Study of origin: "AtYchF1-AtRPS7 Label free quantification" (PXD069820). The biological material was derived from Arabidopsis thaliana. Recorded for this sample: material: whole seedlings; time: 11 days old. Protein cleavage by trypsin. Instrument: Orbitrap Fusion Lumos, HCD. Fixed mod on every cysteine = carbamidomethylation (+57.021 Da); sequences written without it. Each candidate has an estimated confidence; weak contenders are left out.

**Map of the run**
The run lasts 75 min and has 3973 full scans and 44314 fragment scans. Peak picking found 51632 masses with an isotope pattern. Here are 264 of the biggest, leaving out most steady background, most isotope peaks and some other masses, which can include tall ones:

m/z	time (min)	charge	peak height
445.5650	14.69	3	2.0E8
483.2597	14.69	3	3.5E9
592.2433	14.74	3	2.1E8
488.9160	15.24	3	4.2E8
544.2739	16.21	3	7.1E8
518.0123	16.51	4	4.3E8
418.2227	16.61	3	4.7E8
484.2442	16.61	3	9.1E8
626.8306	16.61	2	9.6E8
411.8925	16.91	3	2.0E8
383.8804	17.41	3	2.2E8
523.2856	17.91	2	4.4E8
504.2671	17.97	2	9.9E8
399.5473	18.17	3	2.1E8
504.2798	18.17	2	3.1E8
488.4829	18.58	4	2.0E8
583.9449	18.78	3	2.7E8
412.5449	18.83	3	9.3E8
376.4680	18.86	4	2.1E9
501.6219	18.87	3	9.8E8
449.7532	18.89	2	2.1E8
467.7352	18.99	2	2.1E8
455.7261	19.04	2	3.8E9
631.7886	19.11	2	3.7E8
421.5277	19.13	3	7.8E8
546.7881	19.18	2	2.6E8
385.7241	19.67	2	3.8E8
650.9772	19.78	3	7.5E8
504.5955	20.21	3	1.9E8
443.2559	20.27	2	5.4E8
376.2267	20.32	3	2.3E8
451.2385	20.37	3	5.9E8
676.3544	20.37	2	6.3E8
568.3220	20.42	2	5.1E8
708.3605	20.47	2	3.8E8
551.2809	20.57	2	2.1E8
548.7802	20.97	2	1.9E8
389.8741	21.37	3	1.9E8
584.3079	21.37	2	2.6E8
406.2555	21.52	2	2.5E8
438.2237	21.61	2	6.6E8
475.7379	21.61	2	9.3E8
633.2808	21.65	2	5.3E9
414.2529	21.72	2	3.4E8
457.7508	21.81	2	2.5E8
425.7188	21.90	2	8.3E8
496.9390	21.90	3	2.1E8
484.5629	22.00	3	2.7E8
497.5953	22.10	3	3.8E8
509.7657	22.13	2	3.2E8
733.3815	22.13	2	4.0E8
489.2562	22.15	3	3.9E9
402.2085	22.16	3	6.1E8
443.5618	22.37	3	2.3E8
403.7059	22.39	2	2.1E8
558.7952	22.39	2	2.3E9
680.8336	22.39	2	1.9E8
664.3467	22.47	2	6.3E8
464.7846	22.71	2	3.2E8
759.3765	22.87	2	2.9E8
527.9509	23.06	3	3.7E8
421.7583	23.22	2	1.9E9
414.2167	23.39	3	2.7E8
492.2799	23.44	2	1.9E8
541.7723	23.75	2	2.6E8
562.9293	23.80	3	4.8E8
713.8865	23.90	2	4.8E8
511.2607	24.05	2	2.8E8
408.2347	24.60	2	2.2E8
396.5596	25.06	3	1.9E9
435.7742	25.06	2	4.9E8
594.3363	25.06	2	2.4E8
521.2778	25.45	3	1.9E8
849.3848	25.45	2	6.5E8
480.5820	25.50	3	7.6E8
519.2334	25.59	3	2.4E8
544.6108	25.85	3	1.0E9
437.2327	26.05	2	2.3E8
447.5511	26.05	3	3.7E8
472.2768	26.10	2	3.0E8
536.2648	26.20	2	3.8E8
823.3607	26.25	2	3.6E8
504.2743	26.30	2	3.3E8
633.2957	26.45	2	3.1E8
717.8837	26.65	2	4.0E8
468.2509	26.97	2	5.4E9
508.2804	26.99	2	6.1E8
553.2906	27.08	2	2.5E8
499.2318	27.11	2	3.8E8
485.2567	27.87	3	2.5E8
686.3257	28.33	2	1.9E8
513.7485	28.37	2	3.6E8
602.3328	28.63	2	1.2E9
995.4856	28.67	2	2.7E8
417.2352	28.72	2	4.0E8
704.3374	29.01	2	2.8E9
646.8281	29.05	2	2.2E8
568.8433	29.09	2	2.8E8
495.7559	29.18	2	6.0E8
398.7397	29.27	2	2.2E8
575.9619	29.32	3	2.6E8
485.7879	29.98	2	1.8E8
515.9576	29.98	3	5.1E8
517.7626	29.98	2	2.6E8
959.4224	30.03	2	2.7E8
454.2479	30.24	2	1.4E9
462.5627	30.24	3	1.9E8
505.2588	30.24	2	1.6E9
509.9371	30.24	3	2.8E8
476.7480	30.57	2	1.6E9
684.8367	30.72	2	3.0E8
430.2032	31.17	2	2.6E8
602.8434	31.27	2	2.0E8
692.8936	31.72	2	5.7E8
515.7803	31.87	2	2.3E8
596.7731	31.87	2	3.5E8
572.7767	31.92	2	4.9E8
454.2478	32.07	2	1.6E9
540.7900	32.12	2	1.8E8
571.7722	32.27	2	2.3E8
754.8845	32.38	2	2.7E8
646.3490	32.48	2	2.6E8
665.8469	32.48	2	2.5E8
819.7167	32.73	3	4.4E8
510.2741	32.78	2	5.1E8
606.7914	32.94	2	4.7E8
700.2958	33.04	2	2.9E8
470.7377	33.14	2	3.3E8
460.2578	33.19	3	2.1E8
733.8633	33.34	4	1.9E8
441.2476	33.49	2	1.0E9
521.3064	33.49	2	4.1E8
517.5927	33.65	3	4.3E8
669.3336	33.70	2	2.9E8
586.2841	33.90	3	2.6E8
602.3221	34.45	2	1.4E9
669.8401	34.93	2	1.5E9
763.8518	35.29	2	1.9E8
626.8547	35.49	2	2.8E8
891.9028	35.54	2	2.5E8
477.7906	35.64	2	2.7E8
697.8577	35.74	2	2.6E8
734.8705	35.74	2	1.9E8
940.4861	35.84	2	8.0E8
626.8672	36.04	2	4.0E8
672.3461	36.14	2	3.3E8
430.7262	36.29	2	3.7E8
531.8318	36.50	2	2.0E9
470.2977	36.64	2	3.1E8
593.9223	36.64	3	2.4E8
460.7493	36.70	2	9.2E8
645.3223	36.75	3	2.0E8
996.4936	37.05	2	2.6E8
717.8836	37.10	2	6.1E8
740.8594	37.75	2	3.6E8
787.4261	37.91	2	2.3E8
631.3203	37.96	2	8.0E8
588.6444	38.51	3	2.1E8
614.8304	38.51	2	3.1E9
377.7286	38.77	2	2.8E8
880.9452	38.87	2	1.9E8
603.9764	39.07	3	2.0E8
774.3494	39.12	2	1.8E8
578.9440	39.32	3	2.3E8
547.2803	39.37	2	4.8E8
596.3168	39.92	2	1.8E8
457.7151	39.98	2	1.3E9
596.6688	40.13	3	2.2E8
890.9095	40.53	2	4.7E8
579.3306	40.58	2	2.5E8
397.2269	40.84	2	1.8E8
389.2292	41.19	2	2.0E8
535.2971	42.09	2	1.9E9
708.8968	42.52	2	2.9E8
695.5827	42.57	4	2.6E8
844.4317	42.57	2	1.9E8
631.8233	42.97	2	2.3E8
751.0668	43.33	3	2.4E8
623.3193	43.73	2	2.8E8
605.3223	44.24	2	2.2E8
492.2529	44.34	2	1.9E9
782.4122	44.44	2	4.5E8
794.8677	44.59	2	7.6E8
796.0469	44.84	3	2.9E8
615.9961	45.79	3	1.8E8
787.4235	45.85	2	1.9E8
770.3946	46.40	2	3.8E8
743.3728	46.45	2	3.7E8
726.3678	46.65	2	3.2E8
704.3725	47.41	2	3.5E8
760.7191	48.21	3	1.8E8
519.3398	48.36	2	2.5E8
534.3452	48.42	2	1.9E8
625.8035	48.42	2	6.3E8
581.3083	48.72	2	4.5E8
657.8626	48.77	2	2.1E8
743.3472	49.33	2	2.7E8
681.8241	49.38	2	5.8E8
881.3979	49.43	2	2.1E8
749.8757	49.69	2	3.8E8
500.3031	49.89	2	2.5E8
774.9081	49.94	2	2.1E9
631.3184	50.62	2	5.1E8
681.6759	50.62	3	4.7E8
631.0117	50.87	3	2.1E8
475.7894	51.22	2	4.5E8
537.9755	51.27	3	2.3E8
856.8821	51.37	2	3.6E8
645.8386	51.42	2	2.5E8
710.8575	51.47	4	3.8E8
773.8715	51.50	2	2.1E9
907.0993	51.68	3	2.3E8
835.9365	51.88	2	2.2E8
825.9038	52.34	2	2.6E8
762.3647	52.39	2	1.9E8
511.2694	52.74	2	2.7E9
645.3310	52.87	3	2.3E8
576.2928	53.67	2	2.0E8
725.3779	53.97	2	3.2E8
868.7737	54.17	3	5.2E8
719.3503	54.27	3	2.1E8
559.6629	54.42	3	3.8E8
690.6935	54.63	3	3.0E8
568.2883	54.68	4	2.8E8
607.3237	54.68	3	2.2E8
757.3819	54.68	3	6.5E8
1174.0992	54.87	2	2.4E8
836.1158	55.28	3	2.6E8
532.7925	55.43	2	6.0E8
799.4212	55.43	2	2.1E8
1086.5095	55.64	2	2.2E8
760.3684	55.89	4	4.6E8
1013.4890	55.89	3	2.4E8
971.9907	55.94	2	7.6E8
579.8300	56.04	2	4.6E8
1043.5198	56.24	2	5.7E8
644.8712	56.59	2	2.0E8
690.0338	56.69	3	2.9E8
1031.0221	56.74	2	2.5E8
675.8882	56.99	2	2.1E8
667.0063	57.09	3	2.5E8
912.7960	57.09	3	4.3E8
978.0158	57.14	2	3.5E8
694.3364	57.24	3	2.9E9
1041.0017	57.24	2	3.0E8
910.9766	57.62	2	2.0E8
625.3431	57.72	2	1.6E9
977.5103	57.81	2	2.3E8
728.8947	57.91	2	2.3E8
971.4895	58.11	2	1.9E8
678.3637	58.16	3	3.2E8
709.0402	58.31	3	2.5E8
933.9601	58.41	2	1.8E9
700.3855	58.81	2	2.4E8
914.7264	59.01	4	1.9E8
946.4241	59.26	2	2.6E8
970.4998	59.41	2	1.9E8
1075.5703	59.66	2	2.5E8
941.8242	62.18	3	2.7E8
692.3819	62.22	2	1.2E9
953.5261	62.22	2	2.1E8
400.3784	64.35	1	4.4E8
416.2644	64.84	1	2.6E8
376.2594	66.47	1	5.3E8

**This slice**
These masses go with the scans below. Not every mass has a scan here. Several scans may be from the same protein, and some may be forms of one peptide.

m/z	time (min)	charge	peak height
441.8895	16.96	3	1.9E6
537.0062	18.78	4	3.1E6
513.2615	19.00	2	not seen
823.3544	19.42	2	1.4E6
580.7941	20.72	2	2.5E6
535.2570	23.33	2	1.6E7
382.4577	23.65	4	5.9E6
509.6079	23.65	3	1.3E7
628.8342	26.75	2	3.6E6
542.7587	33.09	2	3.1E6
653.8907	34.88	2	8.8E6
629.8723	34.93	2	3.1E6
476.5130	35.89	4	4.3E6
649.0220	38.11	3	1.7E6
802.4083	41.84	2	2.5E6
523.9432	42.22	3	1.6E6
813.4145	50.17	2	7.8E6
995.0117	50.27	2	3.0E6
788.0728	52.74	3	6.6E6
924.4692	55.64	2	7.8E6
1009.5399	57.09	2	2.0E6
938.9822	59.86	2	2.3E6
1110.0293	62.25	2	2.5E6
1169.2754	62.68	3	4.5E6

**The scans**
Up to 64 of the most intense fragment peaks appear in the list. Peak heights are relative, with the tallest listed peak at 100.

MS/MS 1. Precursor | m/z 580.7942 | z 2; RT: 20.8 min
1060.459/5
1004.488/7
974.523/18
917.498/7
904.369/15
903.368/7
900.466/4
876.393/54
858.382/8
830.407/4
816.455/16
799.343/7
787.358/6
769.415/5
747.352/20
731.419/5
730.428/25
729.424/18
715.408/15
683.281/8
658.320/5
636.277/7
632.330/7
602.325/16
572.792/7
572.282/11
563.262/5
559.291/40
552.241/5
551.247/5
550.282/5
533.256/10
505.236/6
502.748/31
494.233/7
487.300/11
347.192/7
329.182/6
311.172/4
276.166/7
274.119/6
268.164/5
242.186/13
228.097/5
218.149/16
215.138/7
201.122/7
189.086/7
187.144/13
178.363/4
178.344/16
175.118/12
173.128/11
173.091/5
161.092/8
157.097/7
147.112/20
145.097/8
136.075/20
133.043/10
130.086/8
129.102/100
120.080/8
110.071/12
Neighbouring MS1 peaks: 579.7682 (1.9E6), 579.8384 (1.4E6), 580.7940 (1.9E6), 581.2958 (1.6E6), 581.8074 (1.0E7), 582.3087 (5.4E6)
Peak annotations:
mz,ion
129.102,a1
130.086,y1-NH3
147.112,y1
157.097,b1
201.122,y2-NH3
218.149,y2
268.164,b2-NH3
329.182,y3-H2O
347.192,y3
494.233,y9-NH3^2+
502.748,y9^2+
533.256,y5
572.282,prec-NH3^2+
632.330,y6
747.352,y7
858.382,y8-H2O
876.393,y8
1004.488,y9
Putative IDs:
1) [Carbamyl]-LKEDVADEAK (probable, 90%)
From: Stress-response A/B barrel domain-containing protein UP3 (UP3, Q9SIP1)

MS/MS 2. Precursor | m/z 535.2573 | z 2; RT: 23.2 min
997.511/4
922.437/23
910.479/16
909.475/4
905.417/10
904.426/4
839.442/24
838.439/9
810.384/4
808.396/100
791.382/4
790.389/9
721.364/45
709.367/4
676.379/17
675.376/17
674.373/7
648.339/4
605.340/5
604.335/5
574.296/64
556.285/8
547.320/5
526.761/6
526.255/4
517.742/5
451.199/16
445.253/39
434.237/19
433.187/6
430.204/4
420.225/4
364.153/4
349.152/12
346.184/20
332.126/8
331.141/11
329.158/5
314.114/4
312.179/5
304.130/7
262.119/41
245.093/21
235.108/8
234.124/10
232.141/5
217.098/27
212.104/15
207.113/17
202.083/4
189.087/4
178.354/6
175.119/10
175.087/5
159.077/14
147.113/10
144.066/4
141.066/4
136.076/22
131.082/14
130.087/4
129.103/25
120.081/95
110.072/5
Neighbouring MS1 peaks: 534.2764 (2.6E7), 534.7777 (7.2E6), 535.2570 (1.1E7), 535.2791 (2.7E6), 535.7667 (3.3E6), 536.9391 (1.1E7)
Peak annotations:
mz,ion
120.081,imm F
175.119,y1
202.083,internal-NS
207.113,internal-SF-CO
217.098,internal-SF-H2O
232.141,y2
234.124,a2
235.108,internal-SF
245.093,b2-NH3
262.119,b2
329.158,y3-NH3
331.141,b3-H2O
332.126,b3-NH3
346.184,y3
349.152,b3
364.153,internal-SFE
445.253,y4
526.255,prec-H2O^2+
556.285,y5-H2O
574.296,y5
721.364,y6
790.389,y7-H2O
808.396,y7
904.426,y8-H2O
905.417,y8-NH3
922.437,y8
Putative IDs:
1) FNSFEVNGR (confident, 99%)
From: RNA-binding protein CP31B, chloroplastic (CP31B, Q9FGS0)

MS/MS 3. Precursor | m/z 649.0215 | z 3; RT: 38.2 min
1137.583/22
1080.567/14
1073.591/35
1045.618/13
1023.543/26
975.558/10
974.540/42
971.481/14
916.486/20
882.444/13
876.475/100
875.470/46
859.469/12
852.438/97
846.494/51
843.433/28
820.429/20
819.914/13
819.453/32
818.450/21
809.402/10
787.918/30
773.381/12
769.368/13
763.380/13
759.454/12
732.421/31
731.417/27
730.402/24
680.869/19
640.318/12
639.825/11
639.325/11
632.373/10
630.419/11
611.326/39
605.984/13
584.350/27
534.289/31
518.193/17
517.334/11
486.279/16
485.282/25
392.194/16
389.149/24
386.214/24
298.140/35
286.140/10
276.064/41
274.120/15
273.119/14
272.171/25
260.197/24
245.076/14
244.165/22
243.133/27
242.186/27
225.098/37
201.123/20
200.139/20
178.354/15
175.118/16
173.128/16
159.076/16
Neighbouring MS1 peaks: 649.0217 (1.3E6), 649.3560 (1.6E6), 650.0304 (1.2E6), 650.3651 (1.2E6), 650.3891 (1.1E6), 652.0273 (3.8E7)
Peak annotations:
mz,ion
242.186,b2
260.197,y2
286.140,internal-DVA
517.334,y5
611.326,y17^3+
630.419,y6
680.869,y13^2+
730.402,y14^2+
759.454,y7
787.918,y15^2+
843.433,b16^2+
846.494,y8
852.438,y16^2+
916.486,y17^2+
1045.618,y10
Putative IDs:
1) LKEDVADEAKSEITGVIK (confident, 99%)
From: Stress-response A/B barrel domain-containing protein UP3 (UP3, Q9SIP1)
Looks chimeric with: ASGGFGSFVVNPR, charge 2, m/z 647.83; its peaks: b2 159.076, y1 175.118, y2 272.171, b4 273.119, y3 386.214, y4 485.282, y5 584.350, y6 731.417, y7 818.450, y8 875.470

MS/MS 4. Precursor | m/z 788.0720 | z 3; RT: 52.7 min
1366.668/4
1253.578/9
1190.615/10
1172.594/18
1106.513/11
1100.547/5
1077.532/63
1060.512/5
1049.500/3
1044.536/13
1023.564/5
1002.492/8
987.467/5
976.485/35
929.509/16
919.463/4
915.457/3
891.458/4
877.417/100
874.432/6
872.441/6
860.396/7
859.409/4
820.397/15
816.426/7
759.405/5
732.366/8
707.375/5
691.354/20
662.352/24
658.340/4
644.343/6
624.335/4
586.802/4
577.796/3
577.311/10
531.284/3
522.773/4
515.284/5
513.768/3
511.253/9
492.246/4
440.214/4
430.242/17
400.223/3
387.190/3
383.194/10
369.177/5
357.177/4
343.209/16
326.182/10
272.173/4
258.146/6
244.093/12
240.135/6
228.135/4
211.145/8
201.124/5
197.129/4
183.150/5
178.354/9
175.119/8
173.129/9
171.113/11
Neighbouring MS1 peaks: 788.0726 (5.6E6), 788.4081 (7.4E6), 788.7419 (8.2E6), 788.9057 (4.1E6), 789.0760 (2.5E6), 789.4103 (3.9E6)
Peak annotations:
mz,ion
171.113,b2
173.129,internal-LS-CO
175.119,y1
201.124,internal-LS
240.135,b3-H2O
244.093,internal-DQ
258.146,b3
326.182,y3-NH3
343.209,y3
357.177,internal-IDQ
369.177,b4-H2O
383.194,internal-PGID
387.190,b4
430.242,y4
492.246,internal-SEKF
511.253,internal-PGIDQ
513.768,b10-H2O^2+
515.284,b5
522.773,b10^2+
577.311,y5
577.796,b11-H2O^2+
586.802,b11^2+
624.335,internal-PGIDQI
644.343,b6-H2O
662.352,b6
691.354,y6
759.405,b7
816.426,b8
820.397,y7
859.409,y8-H2O
860.396,y8-NH3
877.417,y8
915.457,y17-H2O^2+
929.509,b9
976.485,y9
1044.536,b10
1060.512,y10-NH3
1077.532,y10
1172.594,b11
1190.615,y11
Putative IDs:
1) GLSEKFPGIDQITVGENFSPAR (confident, 99%)
From: Stress-response A/B barrel domain-containing protein UP3 (UP3, Q9SIP1)

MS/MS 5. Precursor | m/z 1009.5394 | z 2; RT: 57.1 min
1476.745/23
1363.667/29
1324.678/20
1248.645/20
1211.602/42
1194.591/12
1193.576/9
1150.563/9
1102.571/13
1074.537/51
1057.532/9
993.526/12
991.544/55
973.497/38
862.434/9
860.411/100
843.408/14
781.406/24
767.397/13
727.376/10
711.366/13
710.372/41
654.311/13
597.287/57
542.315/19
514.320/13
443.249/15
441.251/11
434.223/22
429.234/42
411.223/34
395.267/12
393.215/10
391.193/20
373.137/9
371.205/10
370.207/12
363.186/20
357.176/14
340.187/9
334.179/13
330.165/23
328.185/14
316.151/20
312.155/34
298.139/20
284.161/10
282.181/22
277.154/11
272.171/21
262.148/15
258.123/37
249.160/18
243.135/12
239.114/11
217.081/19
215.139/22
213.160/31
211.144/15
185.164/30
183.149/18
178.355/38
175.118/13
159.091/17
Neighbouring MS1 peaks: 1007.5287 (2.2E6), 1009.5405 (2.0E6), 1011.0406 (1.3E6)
Peak annotations:
mz,ion
185.164,a2
213.160,b2
282.181,internal-PLA
298.139,internal-VDT-H2O
312.155,internal-DTL-H2O
316.151,internal-VDT
328.185,b3
330.165,internal-DTL
363.186,y3
373.137,internal-DEQ
395.267,internal-PLAI
411.223,b4-H2O
429.234,b4
434.223,y4
443.249,internal-DTLI
514.320,a5
542.315,b5
597.287,y5
710.372,y6
781.406,y7
991.544,y9
1102.571,y10-NH3
1248.645,y11
1363.667,y12
1476.745,y13
Putative IDs:
1) IVDTLIDEQPLAIYATDK (confident, 99%)
From: Fasciclin-like arabinogalactan protein 1 (FLA1, Q9FM65)
Looks chimeric with: WAIENLADKGDTIYIIHTLPLSGDESR, charge 3, m/z 1009.85; its peaks: y1 175.118, b2 258.123, y2 262.148, b3 371.205, y3 391.193, b6 727.376, y8 860.411, y9 973.497, y10 1074.537, y11 1211.602, y12 1324.678

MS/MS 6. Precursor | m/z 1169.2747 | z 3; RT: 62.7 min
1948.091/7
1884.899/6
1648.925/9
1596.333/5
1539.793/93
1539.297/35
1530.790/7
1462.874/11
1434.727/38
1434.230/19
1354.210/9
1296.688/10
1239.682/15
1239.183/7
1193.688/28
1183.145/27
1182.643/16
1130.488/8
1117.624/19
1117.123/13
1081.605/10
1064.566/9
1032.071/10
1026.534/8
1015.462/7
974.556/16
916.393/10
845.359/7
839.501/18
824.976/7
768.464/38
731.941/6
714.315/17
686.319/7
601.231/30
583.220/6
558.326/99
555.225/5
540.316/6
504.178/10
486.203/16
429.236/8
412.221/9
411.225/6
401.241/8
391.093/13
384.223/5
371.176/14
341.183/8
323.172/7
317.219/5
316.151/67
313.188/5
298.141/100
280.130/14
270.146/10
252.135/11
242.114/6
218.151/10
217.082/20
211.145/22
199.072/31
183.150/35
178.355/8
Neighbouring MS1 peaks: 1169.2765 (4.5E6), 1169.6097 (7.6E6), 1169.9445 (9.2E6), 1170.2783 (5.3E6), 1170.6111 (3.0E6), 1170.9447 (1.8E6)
Peak annotations:
mz,ion
183.150,internal-LP-CO
199.072,b2-H2O
211.145,internal-LP
217.082,b2
218.151,y2
242.114,internal-PGS
298.141,b3-H2O
316.151,b3
317.219,y3
341.183,internal-PGSV
371.176,internal-PIC
391.093,internal-CDD
401.241,a4
411.225,b4-H2O
412.221,internal-PGSVA
429.236,b4
486.203,internal-PICD
504.178,internal-ICDD
540.316,y6-H2O
558.326,y6
601.231,internal-PICDD
714.315,internal-PICDDI
731.941,y15^2+
768.464,y8
824.976,y17^2+
839.501,y9
974.556,y19^2+
1032.071,y20^2+
1081.605,y21^2+
1117.123,y22^2+
1117.624,y22^2+ isotope
1182.643,y23^2+
1183.145,y23^2+ isotope
1193.688,y13
1239.183,y24^2+
1239.682,y24^2+ isotope
1296.688,y25^2+
1354.210,y26^2+
1434.230,y27^2+
1434.727,y27^2+ isotope
1462.874,y15
1530.790,y29-NH3^2+
1539.297,y29^2+
1539.793,y29^2+ isotope
1948.091,y19
Putative IDs:
1) ESVLPICDDIMAVDWIADRIPGTVAPLPGSVAK (confident, 99%)
From: Stress-response A/B barrel domain-containing protein UP3 (UP3, Q9SIP1)

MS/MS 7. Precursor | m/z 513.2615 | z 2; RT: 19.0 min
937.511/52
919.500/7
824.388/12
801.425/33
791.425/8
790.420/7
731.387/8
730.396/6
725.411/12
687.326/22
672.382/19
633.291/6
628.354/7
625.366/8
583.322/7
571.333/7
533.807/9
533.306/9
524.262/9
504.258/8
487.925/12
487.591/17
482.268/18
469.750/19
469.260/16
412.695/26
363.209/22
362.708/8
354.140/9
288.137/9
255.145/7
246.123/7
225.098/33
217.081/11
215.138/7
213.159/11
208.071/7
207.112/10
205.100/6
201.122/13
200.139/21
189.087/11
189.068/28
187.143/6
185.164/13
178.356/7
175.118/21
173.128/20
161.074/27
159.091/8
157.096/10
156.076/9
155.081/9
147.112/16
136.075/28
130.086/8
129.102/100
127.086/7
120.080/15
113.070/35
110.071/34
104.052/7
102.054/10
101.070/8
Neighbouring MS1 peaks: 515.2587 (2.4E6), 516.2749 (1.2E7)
Peak annotations:
mz,ion
102.054,imm E
110.071,imm H
159.091,imm W
175.118,y1
225.098,b2
255.145,y2-NH3
354.140,b3
469.750,y7^2+
504.258,prec-H2O^2+
571.333,y4
672.382,y5
801.425,y6
Putative IDs:
1) SHETWLPR (confident, 99%)
From: Sucrase/ferredoxin-like family protein (At3g27570, F4IWK4)
Looks chimeric with: GMVLAKPGSITPHTK, charge 3, m/z 512.96; its peaks: y1 147.112, b2 189.068, b3 288.137, y4 482.268, y5 583.322, y9 937.511

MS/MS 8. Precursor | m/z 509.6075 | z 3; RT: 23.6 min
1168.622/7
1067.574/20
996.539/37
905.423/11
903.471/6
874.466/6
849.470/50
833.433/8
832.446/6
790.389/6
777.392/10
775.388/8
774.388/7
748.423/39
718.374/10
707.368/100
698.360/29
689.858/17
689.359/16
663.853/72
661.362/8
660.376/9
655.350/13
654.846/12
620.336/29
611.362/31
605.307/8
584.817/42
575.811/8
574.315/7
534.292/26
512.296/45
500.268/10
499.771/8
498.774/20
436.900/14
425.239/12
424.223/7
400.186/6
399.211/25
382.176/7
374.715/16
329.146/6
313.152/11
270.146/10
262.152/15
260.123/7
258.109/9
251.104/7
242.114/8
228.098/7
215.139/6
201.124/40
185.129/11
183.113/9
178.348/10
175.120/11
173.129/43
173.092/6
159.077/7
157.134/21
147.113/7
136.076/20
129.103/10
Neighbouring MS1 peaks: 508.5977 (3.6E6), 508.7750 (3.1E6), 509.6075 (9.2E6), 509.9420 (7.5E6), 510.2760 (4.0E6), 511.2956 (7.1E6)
Peak annotations:
mz,ion
159.077,internal-SA
173.092,internal-AT
173.129,a2
175.120,y1
183.113,b2-H2O
201.124,b2
242.114,internal-SAT-H2O
260.123,internal-SAT
262.152,y2
270.146,b3-H2O
374.715,y6^2+
399.211,y3
425.239,y7^2+
498.774,y8^2+
512.296,y4
534.292,y9^2+
575.811,y10-H2O^2+
584.817,y10^2+
611.362,y5
620.336,y11^2+
654.846,y12-H2O^2+
655.350,y12-H2O^2+ isotope
663.853,y12^2+
698.360,y13-H2O^2+
707.368,y13^2+
748.423,y6
832.446,y7-NH3
849.470,y7
996.539,y8
1067.574,y9
1168.622,y10
Putative IDs:
1) ISSATAFTHVLHSR (confident, 99%)
From: Stress-response A/B barrel domain-containing protein UP3 (UP3, Q9SIP1)

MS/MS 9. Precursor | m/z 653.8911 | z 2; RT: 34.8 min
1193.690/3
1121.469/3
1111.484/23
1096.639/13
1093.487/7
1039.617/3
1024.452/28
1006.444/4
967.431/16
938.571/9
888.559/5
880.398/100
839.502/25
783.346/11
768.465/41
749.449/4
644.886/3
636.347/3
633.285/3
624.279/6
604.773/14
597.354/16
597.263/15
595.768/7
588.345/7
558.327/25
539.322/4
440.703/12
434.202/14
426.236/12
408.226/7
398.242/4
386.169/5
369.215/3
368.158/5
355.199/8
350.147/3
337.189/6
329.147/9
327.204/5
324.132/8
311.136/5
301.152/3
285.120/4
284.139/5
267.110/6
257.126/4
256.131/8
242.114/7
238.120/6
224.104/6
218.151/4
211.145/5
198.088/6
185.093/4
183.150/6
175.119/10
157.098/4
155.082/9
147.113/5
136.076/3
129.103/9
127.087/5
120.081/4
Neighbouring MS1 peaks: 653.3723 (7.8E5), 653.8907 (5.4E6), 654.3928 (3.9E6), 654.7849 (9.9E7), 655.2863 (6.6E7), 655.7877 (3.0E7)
Compared with scan 6, this peptide measures about 2199.03 Da lighter. The peaks in common include that scan's y2, y6, y8, y9 and y13.
Peak annotations:
mz,ion
129.103,y1-H2O
147.113,y1
183.150,a2
211.145,b2
218.151,y2
224.104,internal-PGS-H2O
238.120,internal-PGT-H2O
242.114,internal-PGS
256.131,internal-PGT
327.204,y7-H2O^2+
355.199,internal-PGTV
369.215,b4
426.236,internal-PGTVA
539.322,b6
558.327,y6
588.345,y13-H2O^2+
597.354,y13^2+
644.886,prec-H2O^2+
768.465,y8
839.502,y9
938.571,y10
1039.617,y11
1096.639,y12
1193.690,y13
Putative IDs:
1) IPGTVAPLPGSVAK (confident, 99%)
From: Stress-response A/B barrel domain-containing protein UP3 (UP3, Q9SIP1)

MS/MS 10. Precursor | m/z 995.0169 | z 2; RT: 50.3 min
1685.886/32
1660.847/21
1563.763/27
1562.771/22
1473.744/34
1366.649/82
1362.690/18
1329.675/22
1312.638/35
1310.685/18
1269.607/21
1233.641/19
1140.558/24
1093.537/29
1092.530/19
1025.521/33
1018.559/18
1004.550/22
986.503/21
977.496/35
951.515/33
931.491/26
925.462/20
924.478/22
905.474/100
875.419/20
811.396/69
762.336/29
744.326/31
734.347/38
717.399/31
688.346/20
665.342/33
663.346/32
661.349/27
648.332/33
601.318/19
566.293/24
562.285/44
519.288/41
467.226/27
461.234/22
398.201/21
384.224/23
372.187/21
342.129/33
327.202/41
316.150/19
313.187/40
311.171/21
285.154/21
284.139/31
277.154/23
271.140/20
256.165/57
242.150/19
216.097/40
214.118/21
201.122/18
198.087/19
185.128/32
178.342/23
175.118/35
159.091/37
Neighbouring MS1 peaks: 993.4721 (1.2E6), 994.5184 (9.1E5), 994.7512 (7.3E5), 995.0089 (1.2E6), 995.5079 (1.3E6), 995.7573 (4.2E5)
Peak annotations:
mz,ion
185.128,b2
214.118,internal-AAA
242.150,internal-AAV
256.165,b3
313.187,internal-AAAV
327.202,b4
372.187,y3-H2O
461.234,y4
562.285,y5
661.349,y6
905.474,y8
1018.559,y9
1233.641,y11
1362.690,y12
1473.744,y13-H2O
1562.771,y14
1563.763,y14 isotope
Putative IDs:
1) IAAAVAEETNLPFVTAENK picked at isotope +1 (probable, 90%)
Looks chimeric with: GVNPWIEVDGGVTPANAYK, charge 2, m/z 994.00; its peaks: b3 271.140, y5 566.293, y6 663.346, y11 1092.530

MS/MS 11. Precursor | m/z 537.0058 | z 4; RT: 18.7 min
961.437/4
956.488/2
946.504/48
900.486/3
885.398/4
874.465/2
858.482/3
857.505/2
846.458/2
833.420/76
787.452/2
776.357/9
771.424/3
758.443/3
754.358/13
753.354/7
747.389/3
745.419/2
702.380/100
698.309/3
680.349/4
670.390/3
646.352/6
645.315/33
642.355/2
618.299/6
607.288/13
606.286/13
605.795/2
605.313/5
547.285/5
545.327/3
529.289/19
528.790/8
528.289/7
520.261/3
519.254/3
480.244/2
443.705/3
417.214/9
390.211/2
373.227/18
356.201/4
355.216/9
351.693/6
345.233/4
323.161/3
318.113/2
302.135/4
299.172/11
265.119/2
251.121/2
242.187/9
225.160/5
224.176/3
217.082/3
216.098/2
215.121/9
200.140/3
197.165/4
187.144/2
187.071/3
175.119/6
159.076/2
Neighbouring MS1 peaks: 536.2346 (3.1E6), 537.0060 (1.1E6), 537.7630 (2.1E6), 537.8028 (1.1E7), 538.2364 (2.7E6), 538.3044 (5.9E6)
Peak annotations: no assignments
Putative IDs: unidentified

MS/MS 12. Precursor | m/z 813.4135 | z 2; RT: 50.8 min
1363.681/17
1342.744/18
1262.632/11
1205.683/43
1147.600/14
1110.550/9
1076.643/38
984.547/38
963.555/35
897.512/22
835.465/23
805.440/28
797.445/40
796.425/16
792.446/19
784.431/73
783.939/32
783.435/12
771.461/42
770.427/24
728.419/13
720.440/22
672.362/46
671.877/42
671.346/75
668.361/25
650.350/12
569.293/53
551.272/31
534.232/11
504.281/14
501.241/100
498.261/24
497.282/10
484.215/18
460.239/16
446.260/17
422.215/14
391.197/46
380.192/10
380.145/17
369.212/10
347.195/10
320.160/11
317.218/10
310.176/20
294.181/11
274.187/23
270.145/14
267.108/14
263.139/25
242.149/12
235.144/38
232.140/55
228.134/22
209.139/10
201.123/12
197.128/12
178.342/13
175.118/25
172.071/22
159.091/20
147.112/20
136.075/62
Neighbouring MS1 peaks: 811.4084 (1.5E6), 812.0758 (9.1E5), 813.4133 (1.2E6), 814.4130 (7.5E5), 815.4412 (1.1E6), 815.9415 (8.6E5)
Peak annotations:
mz,ion
136.075,imm Y
175.118,y1
232.140,y2
235.144,a2
263.139,b2
380.145,internal-YTD
484.215,y5-NH3
501.241,y5
671.346,y7
784.431,y8
897.512,y9
984.547,y10
1147.600,y11
1262.632,y12
1363.681,y13
Putative IDs:
1) VYTDYSIIGIPGDGR (confident, 99%)
From: OVARIAN TUMOR DOMAIN-containing deubiquitinating enzyme 4 (OTU4, Q8LBZ4)

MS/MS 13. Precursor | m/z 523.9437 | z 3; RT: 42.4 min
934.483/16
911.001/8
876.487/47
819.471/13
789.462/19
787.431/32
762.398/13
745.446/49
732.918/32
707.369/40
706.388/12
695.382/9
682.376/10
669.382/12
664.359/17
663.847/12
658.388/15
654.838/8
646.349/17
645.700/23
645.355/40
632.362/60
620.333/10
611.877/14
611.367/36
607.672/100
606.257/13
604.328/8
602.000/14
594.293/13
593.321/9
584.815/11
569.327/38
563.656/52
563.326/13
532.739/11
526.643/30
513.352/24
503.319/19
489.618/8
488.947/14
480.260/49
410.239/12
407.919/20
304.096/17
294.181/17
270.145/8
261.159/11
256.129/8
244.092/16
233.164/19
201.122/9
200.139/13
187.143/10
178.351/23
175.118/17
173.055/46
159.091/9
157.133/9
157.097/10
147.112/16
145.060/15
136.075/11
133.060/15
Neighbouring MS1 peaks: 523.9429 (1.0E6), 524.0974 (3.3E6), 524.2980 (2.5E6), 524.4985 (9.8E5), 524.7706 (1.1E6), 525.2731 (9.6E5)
Peak annotations:
mz,ion
157.097,b1
175.118,y1
584.815,y10^2+
611.367,y5
620.333,y11^2+
654.838,b12^2+
663.847,y12^2+
707.369,y13^2+
Putative IDs:
1) [Carbamyl]-ISSATAFTHVLHSR (possible, 40%)
2) other (possible, 60%)
From: Stress-response A/B barrel domain-containing protein UP3 (UP3, Q9SIP1), if the peptide is right

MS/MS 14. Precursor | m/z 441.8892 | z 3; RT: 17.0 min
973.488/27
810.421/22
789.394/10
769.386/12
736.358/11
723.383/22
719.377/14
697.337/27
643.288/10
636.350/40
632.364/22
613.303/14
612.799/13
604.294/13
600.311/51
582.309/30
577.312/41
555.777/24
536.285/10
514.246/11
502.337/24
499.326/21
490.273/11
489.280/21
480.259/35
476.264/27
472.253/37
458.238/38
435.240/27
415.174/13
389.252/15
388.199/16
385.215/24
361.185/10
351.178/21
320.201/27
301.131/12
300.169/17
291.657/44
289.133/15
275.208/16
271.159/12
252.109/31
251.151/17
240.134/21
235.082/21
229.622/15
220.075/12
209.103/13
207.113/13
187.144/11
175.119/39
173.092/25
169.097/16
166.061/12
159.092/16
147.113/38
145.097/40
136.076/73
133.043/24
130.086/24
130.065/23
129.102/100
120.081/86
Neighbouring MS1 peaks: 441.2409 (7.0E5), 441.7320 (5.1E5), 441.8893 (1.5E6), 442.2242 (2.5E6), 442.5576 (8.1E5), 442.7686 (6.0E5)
Peak annotations:
mz,ion
120.081,imm F
129.102,y1-H2O
130.086,y1-NH3
133.043,imm C(cam)
136.076,imm Y
147.113,y1
275.208,y2
291.657,y4^2+
351.178,b3
415.174,internal-NHY
435.240,y3
514.246,b4
555.777,y8^2+
582.309,y4
604.294,y9-NH3^2+
612.799,y9^2+
613.303,y9^2+ isotope
697.337,y5
810.421,y6
973.488,y7
Putative IDs:
1) VNHYLDFCKK (confident, 99%)
From: Endochitinase At2g43610 (At2g43610, O22842)
Looks chimeric with: VIAHDPYAPADR, charge 3, m/z 442.23; its peaks: y1 175.119, y3 361.185, y4 458.238, b5 536.285, y7 789.394

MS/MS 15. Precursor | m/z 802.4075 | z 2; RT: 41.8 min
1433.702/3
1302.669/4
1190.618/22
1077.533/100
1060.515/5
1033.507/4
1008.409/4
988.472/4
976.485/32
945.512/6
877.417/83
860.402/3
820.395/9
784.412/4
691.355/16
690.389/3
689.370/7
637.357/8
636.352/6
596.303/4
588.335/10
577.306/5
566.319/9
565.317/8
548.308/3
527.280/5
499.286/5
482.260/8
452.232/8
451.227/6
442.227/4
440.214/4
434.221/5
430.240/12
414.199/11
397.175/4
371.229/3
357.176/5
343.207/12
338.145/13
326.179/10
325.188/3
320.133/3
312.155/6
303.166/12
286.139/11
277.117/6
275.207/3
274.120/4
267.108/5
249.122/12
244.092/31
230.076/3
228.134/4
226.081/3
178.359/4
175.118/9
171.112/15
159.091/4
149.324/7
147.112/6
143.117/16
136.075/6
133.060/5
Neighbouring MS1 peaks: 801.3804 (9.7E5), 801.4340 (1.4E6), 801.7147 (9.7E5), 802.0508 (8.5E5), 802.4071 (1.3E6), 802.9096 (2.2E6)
Relative to scan 4, this peptide measures about 758.39 Da lighter. The peaks in common include that scan's y4, y5, y6, y7, y8, y9, y10 and y11. Moved by the same mass: that scan's b10 to 286.139 (b3 here), b11 to 414.199 (b4 here).
Peak annotations:
mz,ion
143.117,a2
171.112,b2
175.118,y1
244.092,internal-DQ
286.139,b3
326.179,y3-NH3
343.207,y3
357.176,internal-IDQ
371.229,internal-ITVG
397.175,b4-NH3
414.199,b4
430.240,y4
499.286,a5
527.280,b5
577.306,y5
691.355,y6
784.412,b8
820.395,y7
860.402,y8-NH3
877.417,y8
976.485,y9
1060.515,y10-NH3
1077.533,y10
1190.618,y11
1433.702,y13
Putative IDs:
1) GIDQITVGENFSPAR (confident, 99%)
From: Stress-response A/B barrel domain-containing protein UP3 (UP3, Q9SIP1)

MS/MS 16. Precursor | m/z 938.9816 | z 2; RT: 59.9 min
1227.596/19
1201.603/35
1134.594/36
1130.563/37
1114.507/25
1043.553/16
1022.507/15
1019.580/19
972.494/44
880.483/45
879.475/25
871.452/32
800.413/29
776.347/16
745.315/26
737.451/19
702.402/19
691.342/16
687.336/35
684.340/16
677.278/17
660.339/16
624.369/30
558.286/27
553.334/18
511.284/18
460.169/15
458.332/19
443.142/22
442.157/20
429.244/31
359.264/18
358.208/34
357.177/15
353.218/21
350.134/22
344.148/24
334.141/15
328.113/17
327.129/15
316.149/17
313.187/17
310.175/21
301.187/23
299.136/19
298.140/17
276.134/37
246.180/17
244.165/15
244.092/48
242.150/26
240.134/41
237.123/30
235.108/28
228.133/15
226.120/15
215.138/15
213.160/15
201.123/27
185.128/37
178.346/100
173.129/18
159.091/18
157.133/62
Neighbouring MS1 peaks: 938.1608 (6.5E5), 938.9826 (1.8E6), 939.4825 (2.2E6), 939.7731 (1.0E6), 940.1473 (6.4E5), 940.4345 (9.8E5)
Peak annotations:
mz,ion
157.133,a2
185.128,b2
246.180,y2
313.187,b3
359.264,y3
458.332,y4
702.402,y6
1019.580,y9
1134.594,y10
Putative IDs:
1) AIQDTDVDAFVEDVLVK (confident, 99%)
From: Sucrase/ferredoxin-like family protein (At3g27570, F4IWK4)

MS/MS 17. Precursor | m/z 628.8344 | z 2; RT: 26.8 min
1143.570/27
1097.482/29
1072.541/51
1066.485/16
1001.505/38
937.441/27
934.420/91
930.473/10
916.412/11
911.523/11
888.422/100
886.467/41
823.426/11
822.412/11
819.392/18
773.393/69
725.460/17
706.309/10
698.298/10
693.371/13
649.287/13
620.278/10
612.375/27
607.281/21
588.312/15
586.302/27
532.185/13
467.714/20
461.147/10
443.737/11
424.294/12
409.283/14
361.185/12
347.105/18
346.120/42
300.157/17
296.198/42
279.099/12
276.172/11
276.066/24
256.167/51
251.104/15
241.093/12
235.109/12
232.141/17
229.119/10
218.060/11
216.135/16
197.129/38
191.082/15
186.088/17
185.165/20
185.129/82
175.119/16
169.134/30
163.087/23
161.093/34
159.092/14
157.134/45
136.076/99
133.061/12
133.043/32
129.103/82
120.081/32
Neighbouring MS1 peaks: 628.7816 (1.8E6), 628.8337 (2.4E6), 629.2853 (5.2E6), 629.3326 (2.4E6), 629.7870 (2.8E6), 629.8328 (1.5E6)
Peak annotations:
mz,ion
157.134,a2
175.119,y1
185.129,b2
232.141,y2
256.167,b3
300.157,internal-ALD
361.185,y3
588.312,y5
773.393,y7
888.422,y8
1001.505,y9
1072.541,y10
1143.570,y11
Putative IDs:
1) IAALDGQNLEGR (confident, 99%)
From: RNA-binding protein CP31B, chloroplastic (CP31B, Q9FGS0)

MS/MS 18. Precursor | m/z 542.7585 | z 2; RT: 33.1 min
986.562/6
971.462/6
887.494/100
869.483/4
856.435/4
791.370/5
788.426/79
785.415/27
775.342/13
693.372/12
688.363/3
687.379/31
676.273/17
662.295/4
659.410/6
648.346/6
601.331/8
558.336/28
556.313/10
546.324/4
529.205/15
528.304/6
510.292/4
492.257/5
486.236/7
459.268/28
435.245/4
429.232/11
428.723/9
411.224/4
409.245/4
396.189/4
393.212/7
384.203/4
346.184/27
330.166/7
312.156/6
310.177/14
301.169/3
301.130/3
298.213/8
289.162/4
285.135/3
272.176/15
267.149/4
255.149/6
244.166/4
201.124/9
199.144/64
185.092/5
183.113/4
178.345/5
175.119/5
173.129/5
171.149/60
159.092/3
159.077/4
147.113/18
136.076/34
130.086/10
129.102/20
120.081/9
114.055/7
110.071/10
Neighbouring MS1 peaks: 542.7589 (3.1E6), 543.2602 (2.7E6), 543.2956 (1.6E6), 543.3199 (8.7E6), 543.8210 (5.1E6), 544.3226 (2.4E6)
Peak annotations:
mz,ion
110.071,imm H
114.055,b1
120.081,imm F
129.102,y1-H2O
130.086,y1-NH3
136.076,imm Y
147.113,y1
310.177,y2
384.203,internal-HFV
409.245,y3
428.723,y6^2+
486.236,y7^2+
529.205,b4
556.313,y4
676.273,b5
693.372,y5
775.342,b6
856.435,y6
971.462,y7
Putative IDs:
1) [Acetyl]-ADYHFVYK (confident, 99%)
From: Thioredoxin superfamily protein (At5g14240, Q9LYA5)
Looks chimeric with: VVVTEVLGGGR, charge 2, m/z 543.32; its peaks: y1 175.119, b2 199.144, y3 289.162, b3 298.213, y4 346.184, y5 459.268, b5 528.304, y6 558.336, y7 687.379, y8 788.426, y9 887.494, y10 986.562

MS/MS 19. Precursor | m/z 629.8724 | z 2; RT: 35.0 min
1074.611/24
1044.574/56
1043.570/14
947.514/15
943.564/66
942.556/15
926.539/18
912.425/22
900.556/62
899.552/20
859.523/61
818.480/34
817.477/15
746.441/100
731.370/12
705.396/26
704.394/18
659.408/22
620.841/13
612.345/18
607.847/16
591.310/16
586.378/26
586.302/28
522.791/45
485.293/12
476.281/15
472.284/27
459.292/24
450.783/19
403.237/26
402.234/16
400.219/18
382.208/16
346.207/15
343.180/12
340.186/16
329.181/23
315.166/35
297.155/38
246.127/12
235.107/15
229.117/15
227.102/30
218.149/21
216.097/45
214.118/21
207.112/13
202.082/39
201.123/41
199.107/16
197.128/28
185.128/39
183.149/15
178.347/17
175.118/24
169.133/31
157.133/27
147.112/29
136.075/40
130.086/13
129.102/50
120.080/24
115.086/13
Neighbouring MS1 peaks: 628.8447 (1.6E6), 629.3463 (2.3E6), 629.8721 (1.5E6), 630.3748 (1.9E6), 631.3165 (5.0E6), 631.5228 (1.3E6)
Peak annotations:
mz,ion
129.102,y1-H2O
130.086,y1-NH3
147.112,y1
157.133,a2
185.128,b2
201.123,y2-NH3
218.149,y2
329.181,y3-NH3
346.207,y3
382.208,b4-H2O
400.219,b4
459.292,y4
485.293,y9-H2O^2+
659.408,y6
746.441,y7
859.523,y8
1074.611,y10
Putative IDs:
1) LASQISTVLQAK (confident, 99%)
From: At1g01640 (At3g01790, Q7XA68)
Looks chimeric with: VNPELIDSTIR, charge 2, m/z 628.85; its peaks: y1 175.118, b2 214.118, y4 476.281, y5 591.310, y6 704.394, y7 817.477, y9 1043.570

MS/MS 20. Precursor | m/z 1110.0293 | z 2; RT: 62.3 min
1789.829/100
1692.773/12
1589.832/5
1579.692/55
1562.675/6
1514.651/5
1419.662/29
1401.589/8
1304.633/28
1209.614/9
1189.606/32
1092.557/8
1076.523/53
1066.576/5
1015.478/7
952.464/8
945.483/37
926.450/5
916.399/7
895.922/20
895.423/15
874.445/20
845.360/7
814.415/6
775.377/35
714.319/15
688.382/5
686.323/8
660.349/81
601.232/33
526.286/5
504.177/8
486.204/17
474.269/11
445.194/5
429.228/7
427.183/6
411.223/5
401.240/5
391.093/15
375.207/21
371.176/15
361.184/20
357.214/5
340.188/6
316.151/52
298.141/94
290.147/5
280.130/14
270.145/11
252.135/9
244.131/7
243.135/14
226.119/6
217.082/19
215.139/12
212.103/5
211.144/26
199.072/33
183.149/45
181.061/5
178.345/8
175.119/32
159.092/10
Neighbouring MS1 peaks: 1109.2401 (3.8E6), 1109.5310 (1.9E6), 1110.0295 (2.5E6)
Peak annotations:
mz,ion
159.092,imm W
175.119,y1
183.149,internal-LP-CO
199.072,b2-H2O
211.144,internal-LP
217.082,b2
290.147,y2
298.141,b3-H2O
316.151,b3
361.184,y3
371.176,internal-PIC
391.093,internal-CDD
411.223,b4-H2O
474.269,y4
486.204,internal-PICD
504.177,internal-ICDD
526.286,b5
601.232,internal-PICDD
660.349,y5
714.319,internal-PICDDI
775.377,y6
874.445,y7
895.423,y15^2+
895.922,y15^2+ isotope
945.483,y8
1076.523,y9
1189.606,y10
1304.633,y11
1419.662,y12
1562.675,y13-NH3
1579.692,y13
1692.773,y14
1789.829,y15
Putative IDs:
1) ESVLPICDDIMAVDWIADR picked at isotope +1 (confident, 99%)
From: Stress-response A/B barrel domain-containing protein UP3 (UP3, Q9SIP1)

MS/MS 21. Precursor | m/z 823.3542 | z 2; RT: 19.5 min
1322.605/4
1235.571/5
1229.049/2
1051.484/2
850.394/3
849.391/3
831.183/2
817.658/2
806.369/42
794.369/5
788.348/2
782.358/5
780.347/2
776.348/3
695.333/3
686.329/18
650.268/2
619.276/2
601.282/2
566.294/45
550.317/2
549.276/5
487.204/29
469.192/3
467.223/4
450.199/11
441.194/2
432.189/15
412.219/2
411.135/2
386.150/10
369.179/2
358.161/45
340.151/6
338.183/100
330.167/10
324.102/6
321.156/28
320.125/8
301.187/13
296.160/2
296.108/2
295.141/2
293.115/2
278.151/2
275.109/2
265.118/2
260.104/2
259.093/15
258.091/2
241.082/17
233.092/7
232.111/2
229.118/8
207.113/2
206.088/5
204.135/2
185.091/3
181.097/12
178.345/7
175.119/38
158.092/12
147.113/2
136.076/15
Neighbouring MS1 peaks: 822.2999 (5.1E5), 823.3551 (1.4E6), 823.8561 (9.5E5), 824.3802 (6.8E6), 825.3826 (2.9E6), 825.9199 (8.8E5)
Peak annotations:
mz,ion
136.076,imm Y
147.113,y1
204.135,y2
296.108,a2
301.187,y3
324.102,b2
411.135,b3
412.219,y4-NH3
686.329,y6
849.391,y7
1051.484,y9
1235.571,y11
1322.605,y12
Putative IDs:
1) YCSPSTTYPCQPGK (probable, 90%)
From: Endochitinase At2g43610 (At2g43610, O22842)

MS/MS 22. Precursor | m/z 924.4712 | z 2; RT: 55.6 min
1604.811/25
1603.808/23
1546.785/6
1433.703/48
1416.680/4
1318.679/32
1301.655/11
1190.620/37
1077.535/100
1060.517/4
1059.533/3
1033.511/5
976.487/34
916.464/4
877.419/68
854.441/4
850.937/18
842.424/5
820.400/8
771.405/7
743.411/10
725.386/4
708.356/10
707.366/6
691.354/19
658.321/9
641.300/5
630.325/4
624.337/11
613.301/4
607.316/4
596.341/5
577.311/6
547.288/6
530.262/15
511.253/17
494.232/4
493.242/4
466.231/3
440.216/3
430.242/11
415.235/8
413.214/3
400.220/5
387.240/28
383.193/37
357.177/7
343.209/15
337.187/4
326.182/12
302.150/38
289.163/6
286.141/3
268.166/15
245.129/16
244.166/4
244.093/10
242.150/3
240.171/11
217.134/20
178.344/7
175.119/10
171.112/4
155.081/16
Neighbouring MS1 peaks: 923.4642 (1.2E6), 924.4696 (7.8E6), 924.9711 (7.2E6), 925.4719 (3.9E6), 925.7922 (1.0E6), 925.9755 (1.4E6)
Against scan 15, the neutral mass is about 244.13 Da heavier. The peaks in common include scan 15's y5, y6, y7, y8, y9, y10, y11 and y13. Moved by the same mass: that scan's b2 to 415.235 (b4 here), b3 to 530.262 (b5 here), b4 to 658.321 (b6 here), b5 to 771.405 (b7 here).
Peak annotations:
mz,ion
155.081,internal-PG
171.112,internal-GI
175.119,y1
217.134,a2
242.150,internal-QI
244.093,internal-DQ
245.129,b2
268.166,internal-PGI
286.141,internal-GID
302.150,b3
326.182,y3-NH3
343.209,y3
357.177,internal-IDQ
383.193,internal-PGID
387.240,a4
413.214,y4-NH3
415.235,b4
430.242,y4
511.253,internal-PGIDQ
530.262,b5
577.311,y5
624.337,internal-PGIDQI
630.325,a6
641.300,b6-NH3
658.321,b6
691.354,y6
708.356,y13-H2O^2+
743.411,a7
771.405,b7
820.400,y7
842.424,y16-NH3^2+
850.937,y16^2+
854.441,b8-H2O
877.419,y8
976.487,y9
1059.533,y10-H2O
1060.517,y10-NH3
1077.535,y10
1190.620,y11
1301.655,y12-NH3
1318.679,y12
1416.680,y13-NH3
1433.703,y13
1546.785,y14
1603.808,y15
1604.811,y15 isotope
Putative IDs:
1) FPGIDQITVGENFSPAR (confident, 99%)
From: Stress-response A/B barrel domain-containing protein UP3 (UP3, Q9SIP1)

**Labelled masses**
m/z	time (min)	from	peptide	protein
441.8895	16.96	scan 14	VNHYLDFCKK	At2g43610
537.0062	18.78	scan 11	not assigned	-
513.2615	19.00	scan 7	SHETWLPR	Sucrase/ferredoxin-like family protein (F4IWK4)
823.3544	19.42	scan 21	YCSPSTTYPCQPGK	At2g43610
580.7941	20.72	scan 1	[Carbamyl]-LKEDVADEAK	UP3
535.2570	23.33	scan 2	FNSFEVNGR	CP31B
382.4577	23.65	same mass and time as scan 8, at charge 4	ISSATAFTHVLHSR	UP3
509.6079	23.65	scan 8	ISSATAFTHVLHSR	UP3
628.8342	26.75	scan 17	IAALDGQNLEGR	CP31B
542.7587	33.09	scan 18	[Acetyl]-ADYHFVYK	Thioredoxin superfamily protein (Q9LYA5)
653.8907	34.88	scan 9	IPGTVAPLPGSVAK	UP3
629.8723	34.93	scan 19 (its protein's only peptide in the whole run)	LASQISTVLQAK	At1g01640 (Q7XA68) (rests on one peptide)
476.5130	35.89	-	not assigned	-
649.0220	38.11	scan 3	LKEDVADEAKSEITGVIK	UP3
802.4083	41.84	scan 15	GIDQITVGENFSPAR	UP3
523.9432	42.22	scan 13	[Carbamyl]-ISSATAFTHVLHSR (only a guess)	UP3, if the peptide is right
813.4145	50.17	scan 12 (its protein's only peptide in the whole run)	VYTDYSIIGIPGDGR	OTU4 (rests on one peptide)
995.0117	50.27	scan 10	IAAAVAEETNLPFVTAENK picked at isotope +1	-
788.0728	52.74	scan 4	GLSEKFPGIDQITVGENFSPAR	UP3
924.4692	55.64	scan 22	FPGIDQITVGENFSPAR	UP3
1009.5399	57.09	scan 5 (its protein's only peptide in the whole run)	IVDTLIDEQPLAIYATDK	FLA1 (rests on one peptide)
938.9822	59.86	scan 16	AIQDTDVDAFVEDVLVK	Sucrase/ferredoxin-like family protein (F4IWK4)
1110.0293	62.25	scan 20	ESVLPICDDIMAVDWIADR picked at isotope +1	UP3
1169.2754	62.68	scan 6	ESVLPICDDIMAVDWIADRIPGTVAPLPGSVAK	UP3

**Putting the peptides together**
- Scans 1, 3, 4, 6, 8, 9, 15, 20 and 22: 9 peptides of Stress-response A/B barrel domain-containing protein UP3 (UP3, Q9SIP1). These scans cover residues 93-106, 128-160 and 166-205 of its 263 residues. Scan 13 may belong here too.
- Scans 2 and 17: 2 peptides of RNA-binding protein CP31B, chloroplastic (CP31B, Q9FGS0). These scans cover residues 174-182 and 265-276 of its 289 residues.
- Scans 7 and 16: 2 peptides of Sucrase/ferredoxin-like family protein (At3g27570, F4IWK4). These scans cover residues 88-95 and 146-162 of its 379 residues.
- Scans 14 and 21: 2 peptides of Endochitinase At2g43610 (At2g43610, O22842). These scans cover residues 163-176 and 261-270 of its 281 residues.